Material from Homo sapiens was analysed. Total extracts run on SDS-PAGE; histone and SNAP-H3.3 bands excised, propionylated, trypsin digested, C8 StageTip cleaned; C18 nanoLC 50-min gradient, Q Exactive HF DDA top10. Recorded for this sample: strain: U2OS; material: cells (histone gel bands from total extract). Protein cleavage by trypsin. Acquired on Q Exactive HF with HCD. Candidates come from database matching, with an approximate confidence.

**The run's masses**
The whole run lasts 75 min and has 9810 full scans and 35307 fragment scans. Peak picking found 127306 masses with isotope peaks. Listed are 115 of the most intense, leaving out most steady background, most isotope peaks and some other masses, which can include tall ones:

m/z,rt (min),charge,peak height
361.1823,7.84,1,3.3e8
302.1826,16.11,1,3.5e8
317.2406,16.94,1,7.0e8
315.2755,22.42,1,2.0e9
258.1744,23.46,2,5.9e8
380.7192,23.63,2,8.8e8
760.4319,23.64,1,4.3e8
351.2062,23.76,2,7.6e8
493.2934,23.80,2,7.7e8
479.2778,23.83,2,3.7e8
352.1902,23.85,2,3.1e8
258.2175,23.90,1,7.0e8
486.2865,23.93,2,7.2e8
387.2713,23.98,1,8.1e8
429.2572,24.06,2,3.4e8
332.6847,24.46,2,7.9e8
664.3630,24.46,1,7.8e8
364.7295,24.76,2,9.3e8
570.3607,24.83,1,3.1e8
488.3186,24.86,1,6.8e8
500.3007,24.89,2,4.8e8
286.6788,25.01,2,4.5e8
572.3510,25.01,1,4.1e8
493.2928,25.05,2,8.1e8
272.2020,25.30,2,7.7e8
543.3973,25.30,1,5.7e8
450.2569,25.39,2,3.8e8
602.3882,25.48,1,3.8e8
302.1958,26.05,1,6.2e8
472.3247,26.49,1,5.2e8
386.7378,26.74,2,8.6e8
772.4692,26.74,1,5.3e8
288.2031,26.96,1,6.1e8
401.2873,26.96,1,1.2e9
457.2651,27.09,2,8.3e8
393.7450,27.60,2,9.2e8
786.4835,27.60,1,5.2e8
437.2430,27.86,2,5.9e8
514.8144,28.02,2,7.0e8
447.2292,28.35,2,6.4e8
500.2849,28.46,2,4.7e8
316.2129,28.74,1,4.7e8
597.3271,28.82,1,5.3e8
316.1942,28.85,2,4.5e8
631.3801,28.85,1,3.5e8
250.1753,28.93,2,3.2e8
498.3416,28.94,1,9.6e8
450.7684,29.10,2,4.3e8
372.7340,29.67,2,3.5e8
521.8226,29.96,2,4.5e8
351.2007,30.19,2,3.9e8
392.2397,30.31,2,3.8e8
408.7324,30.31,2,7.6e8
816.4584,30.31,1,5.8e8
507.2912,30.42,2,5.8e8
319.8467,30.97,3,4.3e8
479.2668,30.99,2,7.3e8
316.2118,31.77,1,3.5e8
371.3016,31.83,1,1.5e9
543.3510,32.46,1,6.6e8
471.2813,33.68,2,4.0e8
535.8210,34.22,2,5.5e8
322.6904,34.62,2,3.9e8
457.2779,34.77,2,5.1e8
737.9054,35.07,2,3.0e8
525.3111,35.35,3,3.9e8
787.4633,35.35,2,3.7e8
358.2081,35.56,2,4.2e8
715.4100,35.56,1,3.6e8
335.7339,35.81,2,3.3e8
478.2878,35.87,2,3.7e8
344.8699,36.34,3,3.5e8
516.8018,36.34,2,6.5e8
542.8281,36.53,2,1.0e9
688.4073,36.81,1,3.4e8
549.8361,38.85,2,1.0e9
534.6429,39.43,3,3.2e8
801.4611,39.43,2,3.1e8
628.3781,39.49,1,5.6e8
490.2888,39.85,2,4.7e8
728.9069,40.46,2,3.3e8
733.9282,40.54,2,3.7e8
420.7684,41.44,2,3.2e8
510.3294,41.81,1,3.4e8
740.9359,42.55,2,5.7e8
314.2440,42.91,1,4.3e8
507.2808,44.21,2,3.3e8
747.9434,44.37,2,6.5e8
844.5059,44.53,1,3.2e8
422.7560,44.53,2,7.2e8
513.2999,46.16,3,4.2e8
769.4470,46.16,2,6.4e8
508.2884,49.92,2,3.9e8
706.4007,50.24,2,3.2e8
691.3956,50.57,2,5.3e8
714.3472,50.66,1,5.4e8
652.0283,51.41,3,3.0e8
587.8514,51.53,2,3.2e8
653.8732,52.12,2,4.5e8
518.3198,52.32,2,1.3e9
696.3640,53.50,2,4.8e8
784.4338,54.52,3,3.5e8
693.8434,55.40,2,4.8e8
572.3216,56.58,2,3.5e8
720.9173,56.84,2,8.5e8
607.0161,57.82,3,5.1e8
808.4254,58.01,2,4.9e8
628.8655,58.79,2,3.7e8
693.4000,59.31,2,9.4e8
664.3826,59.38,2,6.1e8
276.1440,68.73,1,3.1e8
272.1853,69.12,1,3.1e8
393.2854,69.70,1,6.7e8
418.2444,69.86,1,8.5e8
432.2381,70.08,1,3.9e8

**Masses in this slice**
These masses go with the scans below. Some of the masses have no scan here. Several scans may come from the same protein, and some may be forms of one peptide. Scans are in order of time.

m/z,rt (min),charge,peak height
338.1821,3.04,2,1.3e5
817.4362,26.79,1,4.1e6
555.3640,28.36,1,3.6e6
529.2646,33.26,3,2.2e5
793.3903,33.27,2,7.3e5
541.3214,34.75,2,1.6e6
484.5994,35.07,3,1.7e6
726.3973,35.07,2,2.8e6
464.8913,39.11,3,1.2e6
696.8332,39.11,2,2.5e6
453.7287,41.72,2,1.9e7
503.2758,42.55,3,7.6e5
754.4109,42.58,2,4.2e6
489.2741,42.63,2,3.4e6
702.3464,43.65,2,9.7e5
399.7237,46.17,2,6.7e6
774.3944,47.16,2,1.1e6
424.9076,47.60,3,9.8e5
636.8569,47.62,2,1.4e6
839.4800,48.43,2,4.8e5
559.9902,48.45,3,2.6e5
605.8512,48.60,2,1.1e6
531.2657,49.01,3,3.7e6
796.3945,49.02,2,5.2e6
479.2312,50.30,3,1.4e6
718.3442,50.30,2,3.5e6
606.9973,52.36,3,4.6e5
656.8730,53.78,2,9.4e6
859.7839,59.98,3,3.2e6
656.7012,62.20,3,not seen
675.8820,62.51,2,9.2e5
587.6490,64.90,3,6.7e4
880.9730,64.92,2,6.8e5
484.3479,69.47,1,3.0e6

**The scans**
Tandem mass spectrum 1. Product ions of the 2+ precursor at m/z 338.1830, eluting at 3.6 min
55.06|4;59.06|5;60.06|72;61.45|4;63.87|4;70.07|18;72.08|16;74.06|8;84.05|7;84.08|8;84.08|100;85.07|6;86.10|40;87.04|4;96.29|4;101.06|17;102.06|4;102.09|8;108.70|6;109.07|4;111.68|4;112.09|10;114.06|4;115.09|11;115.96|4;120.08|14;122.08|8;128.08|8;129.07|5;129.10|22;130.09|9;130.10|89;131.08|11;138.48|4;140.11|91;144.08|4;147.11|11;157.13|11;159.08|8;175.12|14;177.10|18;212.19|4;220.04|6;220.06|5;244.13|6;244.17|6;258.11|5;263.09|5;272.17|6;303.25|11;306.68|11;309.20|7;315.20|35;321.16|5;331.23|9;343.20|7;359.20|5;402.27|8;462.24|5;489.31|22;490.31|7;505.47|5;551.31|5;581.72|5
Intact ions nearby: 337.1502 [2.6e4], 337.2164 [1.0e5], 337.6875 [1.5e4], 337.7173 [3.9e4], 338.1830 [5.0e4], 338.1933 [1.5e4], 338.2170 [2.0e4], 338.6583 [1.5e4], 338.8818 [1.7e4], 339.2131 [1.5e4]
What it could be: no reliable match

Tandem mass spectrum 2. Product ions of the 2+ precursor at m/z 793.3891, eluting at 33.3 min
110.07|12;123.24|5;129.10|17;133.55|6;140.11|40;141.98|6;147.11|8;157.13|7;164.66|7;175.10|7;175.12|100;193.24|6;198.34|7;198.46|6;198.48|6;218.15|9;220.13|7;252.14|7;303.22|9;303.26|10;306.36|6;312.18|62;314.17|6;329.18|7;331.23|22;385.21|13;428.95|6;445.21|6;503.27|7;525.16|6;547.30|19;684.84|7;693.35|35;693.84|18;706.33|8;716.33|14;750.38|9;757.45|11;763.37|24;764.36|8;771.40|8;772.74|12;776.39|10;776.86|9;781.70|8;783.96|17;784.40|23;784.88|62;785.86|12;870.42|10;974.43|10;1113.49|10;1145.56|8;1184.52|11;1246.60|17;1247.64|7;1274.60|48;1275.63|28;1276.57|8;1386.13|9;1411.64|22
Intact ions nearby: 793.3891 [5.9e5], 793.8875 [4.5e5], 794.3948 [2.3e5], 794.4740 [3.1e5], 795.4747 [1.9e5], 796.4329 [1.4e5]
What it could be: {"AEK(+56.03)AREEFQEHR": 0.90}
Identified fragments:
y1 175.12
y2 312.18
y7 974.43
y10++ 693.35
b3 385.21
b7 870.42
b9 1145.56
b10 1274.60
b11++ 706.33
y8-NH3 1113.49
y10-NH3++ 684.84
precursor-NH3++ 784.88
internal EK(+56.03) 314.17
Imm-H 110.07

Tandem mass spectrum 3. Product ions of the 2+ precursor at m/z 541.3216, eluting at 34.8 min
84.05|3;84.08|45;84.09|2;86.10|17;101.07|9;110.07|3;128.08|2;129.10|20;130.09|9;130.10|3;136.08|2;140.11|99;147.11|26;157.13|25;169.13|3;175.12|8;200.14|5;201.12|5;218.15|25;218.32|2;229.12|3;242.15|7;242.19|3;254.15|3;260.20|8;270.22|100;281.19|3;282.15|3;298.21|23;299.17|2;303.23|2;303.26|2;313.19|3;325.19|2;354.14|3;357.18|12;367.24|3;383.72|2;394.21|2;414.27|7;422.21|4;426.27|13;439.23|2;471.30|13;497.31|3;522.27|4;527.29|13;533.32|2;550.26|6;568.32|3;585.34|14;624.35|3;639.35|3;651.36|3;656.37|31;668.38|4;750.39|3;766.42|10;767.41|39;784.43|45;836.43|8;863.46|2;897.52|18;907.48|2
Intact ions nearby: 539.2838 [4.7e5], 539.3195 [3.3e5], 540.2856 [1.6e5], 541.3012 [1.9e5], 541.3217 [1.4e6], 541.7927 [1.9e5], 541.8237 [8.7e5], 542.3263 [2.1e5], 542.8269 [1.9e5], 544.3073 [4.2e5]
What it could be: {"K(+56.03)LQANGPVAK": 0.90}
Identified fragments:
y1 147.11
y2 218.15
y4 414.27
y5 471.30
y6 585.34
y7 656.37
y8 784.43
y9 897.52
b2 298.21
b3 426.27
b4 497.31
b6 668.38
y1-H2O 129.10
y1-NH3 130.09
y2-H2O 200.14
y2-NH3 201.12
y7-NH3 639.35
y8-NH3 767.41
b2-NH3 281.19
a1 157.13
a2 270.22
internal LQ 242.15
internal GPV 254.15
internal LQA 313.19
internal GPVA 325.19
Imm-Q-NH3 84.05
Imm-K-NH3 84.08
Imm-L/I 86.10
Imm-Q 101.07

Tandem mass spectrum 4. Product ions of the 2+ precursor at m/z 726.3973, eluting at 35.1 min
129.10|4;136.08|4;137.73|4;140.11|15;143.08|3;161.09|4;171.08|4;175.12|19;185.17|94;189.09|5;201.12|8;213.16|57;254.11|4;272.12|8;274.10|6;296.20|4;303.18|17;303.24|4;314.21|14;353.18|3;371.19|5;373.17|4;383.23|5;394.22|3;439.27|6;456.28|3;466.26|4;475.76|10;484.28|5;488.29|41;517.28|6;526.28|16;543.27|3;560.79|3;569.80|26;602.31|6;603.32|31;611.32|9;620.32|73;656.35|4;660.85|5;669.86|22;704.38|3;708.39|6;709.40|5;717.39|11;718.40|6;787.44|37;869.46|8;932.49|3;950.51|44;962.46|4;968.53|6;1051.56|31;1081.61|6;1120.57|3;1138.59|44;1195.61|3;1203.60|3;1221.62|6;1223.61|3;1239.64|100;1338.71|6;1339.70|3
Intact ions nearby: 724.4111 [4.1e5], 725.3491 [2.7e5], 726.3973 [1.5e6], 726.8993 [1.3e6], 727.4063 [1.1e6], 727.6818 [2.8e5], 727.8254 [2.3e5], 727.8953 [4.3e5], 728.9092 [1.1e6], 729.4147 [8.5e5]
What it could be: {"IVTSTYK(+56.03)DGKGAR": 0.90}
Identified fragments:
y1 175.12
y3 303.18
y5 488.29
y6 603.32
y7 787.44
y7++ 394.22
y8 950.51
y8++ 475.76
y9 1051.56
y9++ 526.28
y10 1138.59
y10++ 569.80
y11 1239.64
y11++ 620.32
y12 1338.71
y12++ 669.86
b2 213.16
b3 314.21
y9-H2O++ 517.28
y10-H2O 1120.57
y10-H2O++ 560.79
y11-H2O 1221.62
y11-H2O++ 611.32
y12-H2O++ 660.85
b3-H2O 296.20
b4-H2O 383.23
b5-H2O 484.28
a2 185.17
precursor-H2O++ 717.39
internal TS-CO 161.09
internal TS-H2O 171.08
internal TS 189.09
internal VT 201.12
Imm-Y 136.08

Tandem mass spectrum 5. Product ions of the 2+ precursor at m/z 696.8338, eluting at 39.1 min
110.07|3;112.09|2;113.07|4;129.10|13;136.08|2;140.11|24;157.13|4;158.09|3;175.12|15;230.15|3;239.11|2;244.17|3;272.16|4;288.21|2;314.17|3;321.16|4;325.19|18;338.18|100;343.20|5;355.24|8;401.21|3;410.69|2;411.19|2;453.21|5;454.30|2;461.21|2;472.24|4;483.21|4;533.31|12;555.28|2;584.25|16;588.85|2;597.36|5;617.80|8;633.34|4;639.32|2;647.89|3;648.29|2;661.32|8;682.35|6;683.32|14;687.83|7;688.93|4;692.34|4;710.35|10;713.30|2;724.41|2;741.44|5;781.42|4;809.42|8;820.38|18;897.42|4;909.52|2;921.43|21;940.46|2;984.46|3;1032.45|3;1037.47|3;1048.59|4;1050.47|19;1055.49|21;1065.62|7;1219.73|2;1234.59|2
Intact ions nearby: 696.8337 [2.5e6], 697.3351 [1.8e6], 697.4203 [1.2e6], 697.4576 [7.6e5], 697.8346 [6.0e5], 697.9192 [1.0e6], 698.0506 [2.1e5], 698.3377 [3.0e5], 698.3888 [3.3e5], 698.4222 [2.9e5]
What it could be: {"ASK(+56.03)ETHVMDYR": 0.90}
Identified fragments:
y1 175.12
y2 338.18
y3 453.21
y4 584.25
y5 683.32
y6 820.38
y6++ 410.69
y7 921.43
y7++ 461.21
y8 1050.47
y9 1234.59
y9++ 617.80
y10++ 661.32
b3 343.20
b4 472.24
b6 710.35
b7 809.42
b8 940.46
b9 1055.49
y1-NH3 158.09
y2-NH3 321.16
b3-H2O 325.19
b5-H2O 555.28
b6-H2O 692.34
a6 682.35
a7 781.42
precursor-H2O++ 687.83
internal TH 239.11
internal SK(+56.03)-CO 244.17
internal SK(+56.03) 272.16
internal K(+56.03)E 314.17
internal SK(+56.03)E 401.21
internal HVMD 483.21
Imm-H 110.07
Imm-R-NH3 112.09
Imm-Y 136.08

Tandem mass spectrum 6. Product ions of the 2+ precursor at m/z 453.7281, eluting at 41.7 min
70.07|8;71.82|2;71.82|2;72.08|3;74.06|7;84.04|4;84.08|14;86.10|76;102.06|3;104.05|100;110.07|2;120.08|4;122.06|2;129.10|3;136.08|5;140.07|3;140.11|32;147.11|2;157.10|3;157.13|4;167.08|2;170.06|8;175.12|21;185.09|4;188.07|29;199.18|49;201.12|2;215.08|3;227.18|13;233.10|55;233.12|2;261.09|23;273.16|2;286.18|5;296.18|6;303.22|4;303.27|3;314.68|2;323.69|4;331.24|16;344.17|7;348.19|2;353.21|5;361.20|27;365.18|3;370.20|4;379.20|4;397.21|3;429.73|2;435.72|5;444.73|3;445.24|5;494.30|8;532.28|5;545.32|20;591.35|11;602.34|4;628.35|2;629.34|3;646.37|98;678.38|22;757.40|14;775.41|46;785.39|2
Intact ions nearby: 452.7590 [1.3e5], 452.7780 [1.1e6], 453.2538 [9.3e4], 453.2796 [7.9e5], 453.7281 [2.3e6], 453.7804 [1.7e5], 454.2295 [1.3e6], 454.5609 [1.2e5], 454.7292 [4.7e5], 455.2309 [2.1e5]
What it could be: {"METAIWR": 0.98}
Identified fragments:
y1 175.12
y2 361.20
y4 545.32
y4++ 273.16
y5 646.37
y5++ 323.69
y6 775.41
b2 261.09
y2-NH3 344.17
y5-H2O 628.35
y5-NH3 629.34
y5-H2O++ 314.68
y6-H2O 757.40
y6-H2O++ 379.20
a2 233.10
precursor-H2O++ 444.73
internal TAI 286.18
Imm-T 74.06
Imm-E-H2O 84.04
Imm-L/I 86.10
Imm-E 102.06
Imm-M 104.05

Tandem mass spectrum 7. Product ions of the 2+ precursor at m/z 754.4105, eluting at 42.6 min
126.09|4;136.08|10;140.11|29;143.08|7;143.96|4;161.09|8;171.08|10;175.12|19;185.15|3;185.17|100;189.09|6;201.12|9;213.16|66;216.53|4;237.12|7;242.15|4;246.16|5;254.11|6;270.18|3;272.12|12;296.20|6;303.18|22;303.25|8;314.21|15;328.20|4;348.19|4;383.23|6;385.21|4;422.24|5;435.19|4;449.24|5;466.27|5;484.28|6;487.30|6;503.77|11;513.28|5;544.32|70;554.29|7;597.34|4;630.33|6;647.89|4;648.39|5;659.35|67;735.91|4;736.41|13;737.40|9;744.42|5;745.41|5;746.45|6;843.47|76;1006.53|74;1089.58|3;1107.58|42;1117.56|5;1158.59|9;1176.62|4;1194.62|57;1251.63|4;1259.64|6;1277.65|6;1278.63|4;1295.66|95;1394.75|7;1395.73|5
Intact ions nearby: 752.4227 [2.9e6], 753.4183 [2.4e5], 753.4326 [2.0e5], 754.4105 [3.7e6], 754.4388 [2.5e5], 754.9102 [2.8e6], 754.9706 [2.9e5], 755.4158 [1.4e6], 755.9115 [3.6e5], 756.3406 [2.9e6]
Relative to scan 4, the neutral mass is about 56.03 Da heavier. Shared peaks include that scan's b2, b3, y1 and y3. Shifted by that mass, divided by the ion's charge: scan 4's y5 to 544.32, y6 to 659.35, y7 to 843.47, y7++ to 422.24, y8 to 1006.53.
What it could be: {"IVTSTYK(+56.03)DGK(+56.03)GAR": 0.90}
Identified fragments:
y1 175.12
y2 246.16
y3 303.18
y4 487.30
y5 544.32
y6 659.35
y7 843.47
y7++ 422.24
y8 1006.53
y8++ 503.77
y9 1107.58
y9++ 554.29
y10 1194.62
y11 1295.66
b2 213.16
b3 314.21
y9-H2O 1089.58
y11-H2O 1277.65
y11-NH3 1278.63
b3-H2O 296.20
b4-H2O 383.23
b5-H2O 484.28
a2 185.17
precursor-H2O++ 745.41
internal TS-CO 161.09
internal TS-H2O 171.08
internal TS 189.09
internal VT 201.12
internal GK(+56.03) 242.15
internal YK(+56.03) 348.19
internal TYK(+56.03) 449.24
Imm-Y 136.08

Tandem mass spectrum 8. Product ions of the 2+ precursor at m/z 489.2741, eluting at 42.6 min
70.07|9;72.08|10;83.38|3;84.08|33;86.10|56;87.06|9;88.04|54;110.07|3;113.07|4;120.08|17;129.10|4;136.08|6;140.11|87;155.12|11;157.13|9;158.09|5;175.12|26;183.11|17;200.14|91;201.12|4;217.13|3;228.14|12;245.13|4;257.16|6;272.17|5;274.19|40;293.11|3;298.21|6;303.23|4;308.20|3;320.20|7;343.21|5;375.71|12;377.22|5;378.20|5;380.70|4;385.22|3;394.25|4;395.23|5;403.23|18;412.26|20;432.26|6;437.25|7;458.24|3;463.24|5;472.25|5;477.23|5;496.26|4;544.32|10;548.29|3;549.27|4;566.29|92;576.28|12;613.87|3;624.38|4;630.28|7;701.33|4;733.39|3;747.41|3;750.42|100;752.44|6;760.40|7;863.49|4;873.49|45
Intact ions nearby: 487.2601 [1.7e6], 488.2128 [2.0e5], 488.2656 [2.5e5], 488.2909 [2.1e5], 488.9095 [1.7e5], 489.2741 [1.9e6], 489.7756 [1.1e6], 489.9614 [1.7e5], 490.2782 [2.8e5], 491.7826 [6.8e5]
What it could be: {"INAIYEVR": 0.90, "NIAIYEVR": 0.05}
Identified fragments (first sequence):
y1 175.12
y2 274.19
y3 403.23
y4 566.29
y6 750.42
y6++ 375.71
b2 228.14
b4 412.26
y1-NH3 158.09
y2-NH3 257.16
y3-H2O 385.22
y4-H2O 548.29
y4-NH3 549.27
y6-NH3 733.39
b4-H2O 394.25
b4-NH3 395.23
a2 200.14
internal YE 293.11
Imm-V 72.08
Imm-L/I 86.10
Imm-N 87.06
Imm-Y 136.08

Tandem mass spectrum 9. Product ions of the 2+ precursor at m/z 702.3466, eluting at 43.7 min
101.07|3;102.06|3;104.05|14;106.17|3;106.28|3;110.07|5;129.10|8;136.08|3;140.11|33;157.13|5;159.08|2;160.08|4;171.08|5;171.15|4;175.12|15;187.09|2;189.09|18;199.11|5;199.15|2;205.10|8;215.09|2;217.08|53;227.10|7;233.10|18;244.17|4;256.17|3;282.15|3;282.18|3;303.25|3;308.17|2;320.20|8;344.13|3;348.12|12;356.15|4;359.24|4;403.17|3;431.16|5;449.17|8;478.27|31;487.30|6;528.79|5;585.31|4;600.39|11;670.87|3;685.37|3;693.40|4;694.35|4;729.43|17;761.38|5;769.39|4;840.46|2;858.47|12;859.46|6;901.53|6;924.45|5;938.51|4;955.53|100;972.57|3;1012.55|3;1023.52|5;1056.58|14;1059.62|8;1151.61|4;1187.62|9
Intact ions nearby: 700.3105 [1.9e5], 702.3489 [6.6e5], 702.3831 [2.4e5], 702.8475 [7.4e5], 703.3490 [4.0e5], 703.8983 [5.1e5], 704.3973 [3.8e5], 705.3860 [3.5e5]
What it could be: {"SEMTPEELQK(+56.03)R": 0.90}
Identified fragments:
y1 175.12
y2 359.24
y3 487.30
y4 600.39
y5 729.43
y6 858.47
y7 955.53
y7++ 478.27
y8 1056.58
y8++ 528.79
y9 1187.62
b2 217.08
b3 348.12
b4 449.17
y6-H2O 840.46
y9-H2O++ 585.31
b4-H2O 431.16
a2 189.09
internal TP 199.11
internal MT-CO 205.10
internal MT-H2O 215.09
internal PE 227.10
internal MT 233.10
internal PEE 356.15
Imm-Q 101.07
Imm-E 102.06
Imm-M 104.05

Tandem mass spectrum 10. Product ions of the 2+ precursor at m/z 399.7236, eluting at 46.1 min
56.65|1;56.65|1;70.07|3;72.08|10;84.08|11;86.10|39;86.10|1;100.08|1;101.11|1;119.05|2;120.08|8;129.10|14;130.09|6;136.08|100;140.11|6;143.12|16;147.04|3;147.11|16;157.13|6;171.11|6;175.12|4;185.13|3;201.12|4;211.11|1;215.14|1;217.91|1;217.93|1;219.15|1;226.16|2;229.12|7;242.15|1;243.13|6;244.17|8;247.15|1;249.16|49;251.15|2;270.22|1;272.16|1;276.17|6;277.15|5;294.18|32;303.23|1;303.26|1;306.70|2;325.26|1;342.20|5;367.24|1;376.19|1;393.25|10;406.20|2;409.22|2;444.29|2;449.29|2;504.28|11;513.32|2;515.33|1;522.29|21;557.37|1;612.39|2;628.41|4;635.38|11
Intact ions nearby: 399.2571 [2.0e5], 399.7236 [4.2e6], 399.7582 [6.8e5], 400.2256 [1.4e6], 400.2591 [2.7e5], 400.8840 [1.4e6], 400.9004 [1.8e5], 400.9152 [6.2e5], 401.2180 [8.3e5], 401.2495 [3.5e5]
What it could be: unassigned

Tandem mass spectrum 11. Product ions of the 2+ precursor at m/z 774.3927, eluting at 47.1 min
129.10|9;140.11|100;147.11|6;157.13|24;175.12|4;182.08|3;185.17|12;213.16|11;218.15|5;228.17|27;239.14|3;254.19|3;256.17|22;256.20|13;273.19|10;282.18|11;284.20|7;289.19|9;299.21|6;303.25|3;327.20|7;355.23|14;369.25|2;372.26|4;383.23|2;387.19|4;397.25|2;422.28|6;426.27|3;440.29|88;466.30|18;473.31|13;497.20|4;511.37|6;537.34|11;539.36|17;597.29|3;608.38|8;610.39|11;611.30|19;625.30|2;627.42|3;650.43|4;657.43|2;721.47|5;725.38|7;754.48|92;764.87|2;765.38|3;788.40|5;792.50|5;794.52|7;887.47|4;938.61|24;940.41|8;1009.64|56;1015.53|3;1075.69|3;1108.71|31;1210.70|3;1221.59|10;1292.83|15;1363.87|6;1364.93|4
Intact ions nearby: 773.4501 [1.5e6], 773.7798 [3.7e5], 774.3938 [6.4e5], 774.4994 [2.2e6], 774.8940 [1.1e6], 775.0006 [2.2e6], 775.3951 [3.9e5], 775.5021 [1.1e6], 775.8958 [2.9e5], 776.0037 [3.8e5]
What it could be: {"IVNPK(+56.03)GEEKPSMY": 0.40, "none of these": 0.60}
Identified fragments:
y1 182.08
y4 497.20
y5 625.30
y8 940.41
y10 1221.59
y10++ 611.30
b2 213.16
b3 327.20
b5 608.38
a2 185.17
a3 299.21
precursor-H2O++ 765.38

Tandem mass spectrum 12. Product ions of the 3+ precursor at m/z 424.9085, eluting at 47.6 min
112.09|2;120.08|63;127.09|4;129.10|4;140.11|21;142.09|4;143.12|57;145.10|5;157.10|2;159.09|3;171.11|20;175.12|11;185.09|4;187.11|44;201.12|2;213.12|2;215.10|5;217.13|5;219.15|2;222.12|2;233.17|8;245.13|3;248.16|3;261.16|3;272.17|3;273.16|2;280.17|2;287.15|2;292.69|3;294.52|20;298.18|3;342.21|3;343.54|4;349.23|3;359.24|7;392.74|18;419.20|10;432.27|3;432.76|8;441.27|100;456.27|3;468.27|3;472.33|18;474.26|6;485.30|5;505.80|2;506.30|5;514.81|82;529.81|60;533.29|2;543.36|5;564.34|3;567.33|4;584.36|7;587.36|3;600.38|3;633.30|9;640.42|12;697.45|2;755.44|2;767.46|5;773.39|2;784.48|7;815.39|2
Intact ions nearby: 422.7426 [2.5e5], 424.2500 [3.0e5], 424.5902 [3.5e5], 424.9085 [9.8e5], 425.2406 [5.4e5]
What it could be: {"DVFRDPALK(+56.03)R": 0.90}
Identified fragments:
y1 175.12
y2 359.24
y3 472.33
y4 543.36
y5 640.42
y6 755.44
y7++ 456.27
y8++ 529.81
b2 215.10
b5 633.30
y2-NH3 342.21
a2 187.11
internal FRD 419.20
Imm-R-NH3 112.09
Imm-F 120.08

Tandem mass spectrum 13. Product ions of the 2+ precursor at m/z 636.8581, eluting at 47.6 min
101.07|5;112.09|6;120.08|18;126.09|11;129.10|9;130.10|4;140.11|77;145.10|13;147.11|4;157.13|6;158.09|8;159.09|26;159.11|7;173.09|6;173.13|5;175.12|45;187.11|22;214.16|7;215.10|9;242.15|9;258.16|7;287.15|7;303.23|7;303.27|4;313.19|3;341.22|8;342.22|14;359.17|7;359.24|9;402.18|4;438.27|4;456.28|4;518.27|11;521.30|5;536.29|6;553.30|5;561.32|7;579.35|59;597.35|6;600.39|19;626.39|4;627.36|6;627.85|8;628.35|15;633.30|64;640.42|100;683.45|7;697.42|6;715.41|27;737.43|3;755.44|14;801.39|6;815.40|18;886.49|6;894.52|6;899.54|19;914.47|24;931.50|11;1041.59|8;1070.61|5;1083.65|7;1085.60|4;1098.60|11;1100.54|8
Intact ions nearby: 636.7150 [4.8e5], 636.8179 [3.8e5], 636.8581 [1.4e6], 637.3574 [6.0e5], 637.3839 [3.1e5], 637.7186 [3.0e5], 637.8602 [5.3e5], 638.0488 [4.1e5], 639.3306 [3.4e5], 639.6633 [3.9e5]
Same neutral mass as scan 12, at another charge and at about the same time. The peaks in common include that scan's b2, b5, y1, y2, y5 and y6.
What it could be: {"DVFRDPALK(+56.03)R": 0.90}
Identified fragments:
y1 175.12
y2 359.24
y5 640.42
y6 755.44
y9++ 579.35
b2 215.10
b4 518.27
b5 633.30
b7 801.39
b8 914.47
b9 1098.60
y1-NH3 158.09
y2-NH3 342.22
y6-H2O 737.43
y7-NH3 894.52
y8-NH3 1041.59
y8-NH3++ 521.30
a2 187.11
a9 1070.61
precursor-H2O++ 627.85
precursor-NH3++ 628.35
Imm-R-NH3 112.09
Imm-F 120.08

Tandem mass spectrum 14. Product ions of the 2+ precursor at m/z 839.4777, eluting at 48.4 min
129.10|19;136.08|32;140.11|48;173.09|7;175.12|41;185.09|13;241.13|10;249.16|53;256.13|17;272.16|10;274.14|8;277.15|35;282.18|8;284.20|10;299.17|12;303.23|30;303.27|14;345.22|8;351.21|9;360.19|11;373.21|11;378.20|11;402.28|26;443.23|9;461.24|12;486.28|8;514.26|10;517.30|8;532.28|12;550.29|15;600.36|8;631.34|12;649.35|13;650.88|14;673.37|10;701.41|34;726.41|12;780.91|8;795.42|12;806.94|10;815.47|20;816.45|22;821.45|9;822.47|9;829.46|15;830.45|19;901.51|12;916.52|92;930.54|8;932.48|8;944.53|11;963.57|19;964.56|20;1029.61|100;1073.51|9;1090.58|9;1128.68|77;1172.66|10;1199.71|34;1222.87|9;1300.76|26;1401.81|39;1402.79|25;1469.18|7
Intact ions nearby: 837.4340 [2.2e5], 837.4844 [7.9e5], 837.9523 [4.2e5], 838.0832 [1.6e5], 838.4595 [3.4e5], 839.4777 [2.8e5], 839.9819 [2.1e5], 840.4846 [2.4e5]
What it could be: {"YLTTAVITNK(+56.03)DVRK": 0.90}
Identified fragments:
y3 402.28
y6 815.47
y7 916.52
y8 1029.61
y9 1128.68
y10 1199.71
y10++ 600.36
y11 1300.76
y11++ 650.88
y12 1401.81
y12++ 701.41
b2 277.15
b3 378.20
b5 550.29
b6 649.35
y1-H2O 129.10
b3-H2O 360.19
b4-H2O 461.24
b5-H2O 532.28
b6-H2O 631.34
a2 249.16
internal TA 173.09
internal TTA-H2O 256.13
internal TAV 272.16
internal TTA 274.14
internal AVI 284.20
internal NK(+56.03) 299.17
internal TTAV 373.21
Imm-Y 136.08

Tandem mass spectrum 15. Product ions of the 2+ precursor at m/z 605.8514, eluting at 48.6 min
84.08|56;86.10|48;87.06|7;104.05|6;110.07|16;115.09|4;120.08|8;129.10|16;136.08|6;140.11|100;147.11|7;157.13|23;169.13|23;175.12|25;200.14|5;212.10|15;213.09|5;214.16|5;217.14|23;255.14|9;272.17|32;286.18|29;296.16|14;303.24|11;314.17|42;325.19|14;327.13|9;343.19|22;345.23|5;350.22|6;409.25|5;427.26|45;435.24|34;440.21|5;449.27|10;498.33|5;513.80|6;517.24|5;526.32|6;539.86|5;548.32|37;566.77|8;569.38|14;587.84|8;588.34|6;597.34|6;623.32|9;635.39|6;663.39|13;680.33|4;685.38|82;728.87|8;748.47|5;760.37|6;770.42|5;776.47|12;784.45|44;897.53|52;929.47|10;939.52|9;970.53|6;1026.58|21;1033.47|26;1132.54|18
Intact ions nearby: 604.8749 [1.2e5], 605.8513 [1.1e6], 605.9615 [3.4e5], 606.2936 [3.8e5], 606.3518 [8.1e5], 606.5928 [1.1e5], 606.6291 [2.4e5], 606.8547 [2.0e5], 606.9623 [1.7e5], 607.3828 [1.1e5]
What it could be: {"K(+56.03)ELVHLYPR": 0.80, "(+56.03)-KELVHLYPR": 0.10}
Identified fragments (first sequence):
y1 175.12
y2 272.17
y3 435.24
y4 548.32
y5 685.38
y5++ 343.19
y6 784.45
y7 897.53
y7++ 449.27
y8 1026.58
y8++ 513.80
b2 314.17
b3 427.26
b4 526.32
b5 663.39
b6 776.47
y2-NH3 255.14
b2-H2O 296.16
b3-H2O 409.25
a1 157.13
a2 286.18
a4 498.33
a5 635.39
a6 748.47
precursor-NH3++ 597.34
internal LVH 350.22
Imm-L/I 86.10
Imm-H 110.07
Imm-Y 136.08

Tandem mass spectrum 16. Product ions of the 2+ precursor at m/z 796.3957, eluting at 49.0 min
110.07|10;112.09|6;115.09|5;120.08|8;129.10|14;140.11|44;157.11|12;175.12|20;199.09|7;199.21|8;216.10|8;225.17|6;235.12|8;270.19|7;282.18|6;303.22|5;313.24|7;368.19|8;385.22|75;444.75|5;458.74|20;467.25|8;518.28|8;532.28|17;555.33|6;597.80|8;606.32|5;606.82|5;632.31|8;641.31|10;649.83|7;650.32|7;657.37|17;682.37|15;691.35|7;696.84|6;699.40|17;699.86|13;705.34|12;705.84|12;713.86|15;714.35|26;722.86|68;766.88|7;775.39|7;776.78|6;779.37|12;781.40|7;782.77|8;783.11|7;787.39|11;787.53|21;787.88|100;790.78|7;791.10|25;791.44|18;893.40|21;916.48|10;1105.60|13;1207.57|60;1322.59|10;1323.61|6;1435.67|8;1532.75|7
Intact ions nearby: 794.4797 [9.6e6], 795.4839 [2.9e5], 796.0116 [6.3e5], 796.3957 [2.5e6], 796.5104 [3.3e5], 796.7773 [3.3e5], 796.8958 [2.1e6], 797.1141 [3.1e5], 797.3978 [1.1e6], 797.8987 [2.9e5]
What it could be: {"RLDSARPHFMSQF": 0.99}
Identified fragments:
y7 893.40
y10 1207.57
y11 1322.59
y12 1435.67
b2 270.19
b3 385.22
b6 699.40
b8++ 467.25
b10++ 606.32
b11++ 649.83
b12++ 713.86
b3-NH3 368.19
b6-NH3 682.37
b8-NH3 916.48
b8-NH3++ 458.74
b9-NH3++ 532.28
b10-NH3++ 597.80
b11-NH3++ 641.31
b12-NH3++ 705.34
precursor-H2O++ 787.39
precursor-NH3++ 787.88
internal SQ 216.10
internal PH 235.12
Imm-H 110.07
Imm-R-NH3 112.09
Imm-F 120.08
b10++ M+1 606.82
b12-NH3++ M+1 705.84

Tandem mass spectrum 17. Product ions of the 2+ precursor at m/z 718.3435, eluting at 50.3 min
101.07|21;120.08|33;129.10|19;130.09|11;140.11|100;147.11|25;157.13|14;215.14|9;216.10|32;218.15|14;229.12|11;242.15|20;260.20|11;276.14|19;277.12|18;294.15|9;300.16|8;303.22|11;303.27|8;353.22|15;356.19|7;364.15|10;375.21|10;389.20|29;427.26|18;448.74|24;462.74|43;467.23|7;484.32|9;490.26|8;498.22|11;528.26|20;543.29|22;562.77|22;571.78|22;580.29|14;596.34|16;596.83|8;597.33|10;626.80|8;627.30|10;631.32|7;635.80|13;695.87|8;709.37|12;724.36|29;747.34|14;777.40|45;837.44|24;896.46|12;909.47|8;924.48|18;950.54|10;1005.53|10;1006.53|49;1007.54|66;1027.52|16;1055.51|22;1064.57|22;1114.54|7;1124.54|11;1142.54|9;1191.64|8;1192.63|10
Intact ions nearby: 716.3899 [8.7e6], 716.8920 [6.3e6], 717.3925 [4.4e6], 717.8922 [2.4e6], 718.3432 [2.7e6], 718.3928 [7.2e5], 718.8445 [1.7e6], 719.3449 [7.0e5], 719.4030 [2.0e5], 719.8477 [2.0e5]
Compared with scan 16, the neutral mass is about 156.10 Da lighter. Shifted by that mass, divided by the ion's charge: scan 16's b3 to 229.12 (b2 here), b6 to 543.29 (b5 here), b8++ to 389.20 (b7++ here), b10++ to 528.26 (b9++ here), b11++ to 571.78 (b10++ here).
What it could be: {"LDSARPHFMSQF": 0.99}
Identified fragments:
y2 294.15
b2 229.12
b5 543.29
b7 777.40
b7++ 389.20
b8 924.48
b8++ 462.74
b9 1055.51
b9++ 528.26
b10 1142.54
b10++ 571.78
b11++ 635.80
y2-H2O 276.14
y2-NH3 277.12
y3-NH3 364.15
b10-H2O 1124.54
b10-H2O++ 562.77
b11-H2O++ 626.80
b11-NH3++ 627.30
a9 1027.52
a10 1114.54
Imm-Q 101.07
Imm-F 120.08

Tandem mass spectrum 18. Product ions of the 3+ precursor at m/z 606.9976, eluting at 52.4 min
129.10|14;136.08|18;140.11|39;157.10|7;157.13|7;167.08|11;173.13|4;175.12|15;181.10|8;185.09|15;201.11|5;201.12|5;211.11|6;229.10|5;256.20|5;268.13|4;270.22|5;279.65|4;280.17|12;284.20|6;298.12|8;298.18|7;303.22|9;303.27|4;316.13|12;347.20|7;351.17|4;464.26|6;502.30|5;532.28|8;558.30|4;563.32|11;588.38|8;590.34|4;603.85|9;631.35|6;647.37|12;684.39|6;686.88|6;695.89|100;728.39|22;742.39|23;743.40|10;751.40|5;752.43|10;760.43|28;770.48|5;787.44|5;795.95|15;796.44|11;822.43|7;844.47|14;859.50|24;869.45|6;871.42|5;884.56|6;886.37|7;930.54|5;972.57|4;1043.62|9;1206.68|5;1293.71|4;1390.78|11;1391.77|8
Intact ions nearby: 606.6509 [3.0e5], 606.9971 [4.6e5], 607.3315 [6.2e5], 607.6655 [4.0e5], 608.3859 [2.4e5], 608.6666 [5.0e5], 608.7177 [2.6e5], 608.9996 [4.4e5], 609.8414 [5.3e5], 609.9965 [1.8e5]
What it could be: {"MPSLPSYK(+56.03)VGDKIATR": 0.90}
Identified fragments:
y1 175.12
y3 347.20
y5 588.38
y7 760.43
y8 859.50
y9 1043.62
y10 1206.68
y10++ 603.85
y11 1293.71
y11++ 647.37
y12 1390.78
y12++ 695.89
y13++ 752.43
y14++ 795.95
y15++ 844.47
y15+++ 563.32
b2 229.10
b3 316.13
y7-NH3 743.40
y12-H2O++ 686.88
y14-NH3++ 787.44
b3-H2O 298.12
a2 201.11
internal VG-CO 129.10
internal VG 157.10
internal PS-H2O 167.08
internal SL-CO 173.13
internal PS 185.09
internal SL 201.12
internal K(+56.03)V-CO 256.20
internal PSL-H2O 280.17
internal K(+56.03)V 284.20
internal PSL 298.18
internal PSYK(+56.03) 532.28
internal PSYK(+56.03)V 631.35
Imm-Y 136.08

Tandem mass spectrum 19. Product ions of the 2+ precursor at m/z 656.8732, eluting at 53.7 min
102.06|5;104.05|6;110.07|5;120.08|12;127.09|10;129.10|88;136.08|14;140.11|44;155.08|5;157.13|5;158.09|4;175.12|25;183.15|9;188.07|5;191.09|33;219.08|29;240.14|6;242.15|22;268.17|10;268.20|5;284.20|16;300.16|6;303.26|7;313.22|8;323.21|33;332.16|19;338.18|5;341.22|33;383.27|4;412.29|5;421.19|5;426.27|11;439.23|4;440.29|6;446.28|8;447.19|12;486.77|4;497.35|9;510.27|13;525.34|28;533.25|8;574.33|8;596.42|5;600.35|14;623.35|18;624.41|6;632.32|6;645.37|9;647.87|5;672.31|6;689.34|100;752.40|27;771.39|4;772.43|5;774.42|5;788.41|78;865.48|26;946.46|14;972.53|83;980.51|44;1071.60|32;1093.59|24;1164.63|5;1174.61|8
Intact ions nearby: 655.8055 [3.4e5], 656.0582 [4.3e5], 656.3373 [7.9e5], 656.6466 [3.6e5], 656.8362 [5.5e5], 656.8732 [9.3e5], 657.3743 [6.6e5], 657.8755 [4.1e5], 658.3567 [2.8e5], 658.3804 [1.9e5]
What it could be: {"LQALVVM(+15.99)AAQPR": 0.90}
Identified fragments:
y1 175.12
y6 689.34
y7 788.41
y10 1071.60
b2 242.15
b4 426.27
b5 525.34
b6 624.41
y1-NH3 158.09
y6-NH3 672.31
y7-NH3 771.39
a5 497.35
a6 596.42
precursor-H2O++ 647.87
internal ALV 284.20
internal ALVV 383.27
Imm-M 104.05
Likely also present: M(+15.99)ALDIEIATYR, charge 2, m/z 656.34; its peaks: b2 219.08, b3 332.16, y2 338.18, y3 439.23, b4 447.19, y4 510.27, y5 623.35, y6 752.40, y7 865.48, y8 980.51, y9 1093.59, y10 1164.63

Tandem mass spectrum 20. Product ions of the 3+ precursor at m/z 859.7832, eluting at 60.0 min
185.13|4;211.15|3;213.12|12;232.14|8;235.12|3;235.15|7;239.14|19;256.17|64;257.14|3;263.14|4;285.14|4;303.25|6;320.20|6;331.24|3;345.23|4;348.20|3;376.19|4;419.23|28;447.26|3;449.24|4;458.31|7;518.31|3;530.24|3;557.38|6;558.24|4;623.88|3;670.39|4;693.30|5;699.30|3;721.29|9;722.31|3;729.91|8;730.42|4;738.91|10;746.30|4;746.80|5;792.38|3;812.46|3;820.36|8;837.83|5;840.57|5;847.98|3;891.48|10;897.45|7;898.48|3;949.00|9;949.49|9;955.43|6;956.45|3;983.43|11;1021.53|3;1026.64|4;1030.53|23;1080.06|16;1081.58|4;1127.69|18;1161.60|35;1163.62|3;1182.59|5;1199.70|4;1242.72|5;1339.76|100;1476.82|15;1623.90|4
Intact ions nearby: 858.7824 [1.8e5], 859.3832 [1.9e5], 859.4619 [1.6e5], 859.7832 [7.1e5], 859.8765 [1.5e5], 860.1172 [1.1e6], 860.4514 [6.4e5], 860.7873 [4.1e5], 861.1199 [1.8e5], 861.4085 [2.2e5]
What it could be: {"AK(+56.03)YVYDSAFHPDTGEK(+56.03)VVLIGR": 0.90}
Identified fragments:
y2 232.14
y3 345.23
y4 458.31
y5 557.38
y7 840.57
y9 1026.64
y10 1127.69
y11 1242.72
y12 1339.76
y12++ 670.39
y13 1476.82
y13++ 738.91
y14 1623.90
y14++ 812.46
y15++ 847.98
y16++ 891.48
y17++ 949.00
y18++ 1030.53
y19++ 1080.06
y20++ 1161.60
b2 256.17
b3 419.23
b4 518.31
y13-H2O++ 729.91
y13-NH3++ 730.42
y18-H2O++ 1021.53
b2-NH3 239.14
internal HP 235.12
internal YV-CO 235.15
internal FH-CO 257.14
internal YV 263.14
internal FH 285.14
internal K(+56.03)Y-CO 320.20
internal K(+56.03)Y 348.20
internal K(+56.03)YV 447.26

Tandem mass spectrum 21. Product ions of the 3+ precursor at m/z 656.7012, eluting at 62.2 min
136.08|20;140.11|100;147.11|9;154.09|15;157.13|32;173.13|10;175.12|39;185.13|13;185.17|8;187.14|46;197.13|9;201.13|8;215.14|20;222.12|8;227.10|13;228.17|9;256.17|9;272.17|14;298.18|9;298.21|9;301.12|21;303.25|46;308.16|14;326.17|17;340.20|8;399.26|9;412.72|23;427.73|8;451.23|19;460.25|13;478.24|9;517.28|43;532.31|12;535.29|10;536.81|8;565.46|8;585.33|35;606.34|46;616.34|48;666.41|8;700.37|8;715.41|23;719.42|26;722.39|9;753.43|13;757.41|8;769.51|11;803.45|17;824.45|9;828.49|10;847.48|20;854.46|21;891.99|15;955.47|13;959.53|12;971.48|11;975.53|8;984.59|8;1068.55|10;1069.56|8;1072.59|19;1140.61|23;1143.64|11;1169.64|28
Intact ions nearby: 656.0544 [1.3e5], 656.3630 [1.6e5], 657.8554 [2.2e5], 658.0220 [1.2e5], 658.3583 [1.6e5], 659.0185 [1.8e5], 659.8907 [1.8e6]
What it could be: {"IAPELYHK(+56.03)MLVVGGIDR via the M+1 peak": 0.90}
Identified fragments:
y1 175.12
y4 460.25
y5 517.28
y6 616.34
y7 715.41
y8 828.49
y9 959.53
y12++ 722.39
y15++ 891.99
b2 185.13
b7++ 412.72
a2 157.13
internal VVG 256.17
Imm-Y 136.08

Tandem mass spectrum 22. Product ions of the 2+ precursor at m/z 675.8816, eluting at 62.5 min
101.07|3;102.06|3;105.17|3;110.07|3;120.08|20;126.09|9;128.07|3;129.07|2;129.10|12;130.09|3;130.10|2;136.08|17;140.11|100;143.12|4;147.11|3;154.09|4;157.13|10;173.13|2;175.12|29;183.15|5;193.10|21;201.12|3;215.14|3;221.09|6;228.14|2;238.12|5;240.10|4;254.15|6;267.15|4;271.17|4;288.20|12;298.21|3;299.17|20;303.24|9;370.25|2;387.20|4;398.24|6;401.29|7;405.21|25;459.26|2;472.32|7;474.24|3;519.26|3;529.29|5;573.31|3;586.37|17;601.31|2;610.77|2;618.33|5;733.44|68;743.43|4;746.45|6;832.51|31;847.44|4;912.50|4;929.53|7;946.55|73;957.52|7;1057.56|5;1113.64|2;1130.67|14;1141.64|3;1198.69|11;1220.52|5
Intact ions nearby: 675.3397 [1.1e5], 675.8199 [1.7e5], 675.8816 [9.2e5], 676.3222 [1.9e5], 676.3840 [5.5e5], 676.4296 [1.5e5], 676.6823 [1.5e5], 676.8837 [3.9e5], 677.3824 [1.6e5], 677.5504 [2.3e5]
What it could be: {"GYK(+56.03)NVFNALIR": 0.90}
Identified fragments:
y1 175.12
y2 288.20
y3 401.29
y4 472.32
y5 586.37
y6 733.44
y7 832.51
y8 946.55
y9 1130.67
b2 221.09
b3 405.21
b4 519.26
b5 618.33
y2-NH3 271.17
y8-NH3 929.53
y9-NH3 1113.64
b3-H2O 387.20
a2 193.10
internal ALI 298.21
internal K(+56.03)N 299.17
internal K(+56.03)NV 398.24
Imm-F 120.08
Imm-Y 136.08

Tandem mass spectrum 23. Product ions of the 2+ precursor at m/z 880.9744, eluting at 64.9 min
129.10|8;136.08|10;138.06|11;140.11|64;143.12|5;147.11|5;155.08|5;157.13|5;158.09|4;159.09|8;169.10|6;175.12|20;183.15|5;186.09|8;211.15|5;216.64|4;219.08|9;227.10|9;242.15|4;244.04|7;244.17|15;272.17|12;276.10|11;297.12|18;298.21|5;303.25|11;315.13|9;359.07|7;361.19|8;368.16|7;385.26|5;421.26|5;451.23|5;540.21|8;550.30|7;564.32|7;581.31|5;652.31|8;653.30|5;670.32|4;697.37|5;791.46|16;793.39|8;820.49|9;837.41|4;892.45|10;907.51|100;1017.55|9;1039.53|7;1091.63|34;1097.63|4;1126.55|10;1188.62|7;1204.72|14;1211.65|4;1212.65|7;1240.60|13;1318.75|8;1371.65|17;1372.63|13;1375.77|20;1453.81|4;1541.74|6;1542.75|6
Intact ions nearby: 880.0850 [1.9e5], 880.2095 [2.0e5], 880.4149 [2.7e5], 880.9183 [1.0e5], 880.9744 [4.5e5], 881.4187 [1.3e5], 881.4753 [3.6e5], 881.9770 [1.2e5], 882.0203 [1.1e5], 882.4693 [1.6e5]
What it could be: {"EANAGNLK(+56.03)PLFEFVR": 0.90}
Identified fragments:
y1 175.12
y3 421.26
y4 550.30
y5 697.37
y7 907.51
y8 1091.63
y9 1204.72
y10 1318.75
y11 1375.77
b3 315.13
b7 670.32
b11 1211.65
y1-NH3 158.09
b3-H2O 297.12
b4-H2O 368.16
b6-NH3 540.21
b7-H2O 652.31
b7-NH3 653.30
b8-NH3 837.41
internal PL-CO 183.15
internal AN 186.09
internal PL 211.15
internal LK(+56.03) 298.21

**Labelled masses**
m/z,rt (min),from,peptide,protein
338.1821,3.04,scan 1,not assigned,-
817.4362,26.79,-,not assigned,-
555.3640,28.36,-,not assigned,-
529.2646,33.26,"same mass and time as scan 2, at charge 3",AEK(+56.03)AREEFQEHR,TRMT61A
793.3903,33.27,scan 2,AEK(+56.03)AREEFQEHR,TRMT61A
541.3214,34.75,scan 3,K(+56.03)LQANGPVAK,NOLC1
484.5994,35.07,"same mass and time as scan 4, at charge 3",IVTSTYK(+56.03)DGKGAR,CTSZ
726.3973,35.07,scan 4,IVTSTYK(+56.03)DGKGAR,CTSZ
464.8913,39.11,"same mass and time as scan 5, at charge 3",ASK(+56.03)ETHVMDYR,PSME2
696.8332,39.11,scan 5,ASK(+56.03)ETHVMDYR,PSME2
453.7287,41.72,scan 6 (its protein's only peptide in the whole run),METAIWR,CFAP65 (rests on one peptide)
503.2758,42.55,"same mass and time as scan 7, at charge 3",IVTSTYK(+56.03)DGK(+56.03)GAR,CTSZ
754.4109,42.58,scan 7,IVTSTYK(+56.03)DGK(+56.03)GAR,CTSZ
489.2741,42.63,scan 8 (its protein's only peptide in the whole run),INAIYEVR,DENND2A (rests on one peptide)
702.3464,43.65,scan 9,SEMTPEELQK(+56.03)R,SNRPD2
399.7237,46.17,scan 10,not assigned,-
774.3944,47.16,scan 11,IVNPK(+56.03)GEEKPSMY (only a guess),"PSME2, if the peptide is right"
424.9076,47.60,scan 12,DVFRDPALK(+56.03)R,RPL27
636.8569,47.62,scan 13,DVFRDPALK(+56.03)R,RPL27
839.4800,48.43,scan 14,YLTTAVITNK(+56.03)DVRK,EIF3E
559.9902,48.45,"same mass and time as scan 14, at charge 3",YLTTAVITNK(+56.03)DVRK,EIF3E
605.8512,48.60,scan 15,K(+56.03)ELVHLYPR (site uncertain),SARS2
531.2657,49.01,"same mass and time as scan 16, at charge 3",RLDSARPHFMSQF,METAP1
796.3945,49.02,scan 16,RLDSARPHFMSQF,METAP1
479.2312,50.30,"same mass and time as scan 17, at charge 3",LDSARPHFMSQF,METAP1
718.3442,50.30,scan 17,LDSARPHFMSQF,METAP1
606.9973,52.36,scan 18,MPSLPSYK(+56.03)VGDKIATR,TKT
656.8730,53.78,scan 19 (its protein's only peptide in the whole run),LQALVVM(+15.99)AAQPR,SEMA4C (rests on one peptide)
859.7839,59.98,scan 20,AK(+56.03)YVYDSAFHPDTGEK(+56.03)VVLIGR,SFXN3
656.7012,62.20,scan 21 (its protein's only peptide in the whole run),IAPELYHK(+56.03)MLVVGGIDR via the M+1 peak,KARS1 (rests on one peptide)
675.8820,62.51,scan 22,GYK(+56.03)NVFNALIR,SLC25A11
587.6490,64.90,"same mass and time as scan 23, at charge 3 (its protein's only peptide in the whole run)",EANAGNLK(+56.03)PLFEFVR,ELP6 (rests on one peptide)
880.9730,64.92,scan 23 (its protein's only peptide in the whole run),EANAGNLK(+56.03)PLFEFVR,ELP6 (rests on one peptide)
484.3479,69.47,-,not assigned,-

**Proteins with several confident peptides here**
- Scans 16 and 17: 2 peptides of Methionine aminopeptidase 1 (METAP1, P53582). These scans cover residues 374-386 of its 386 residues.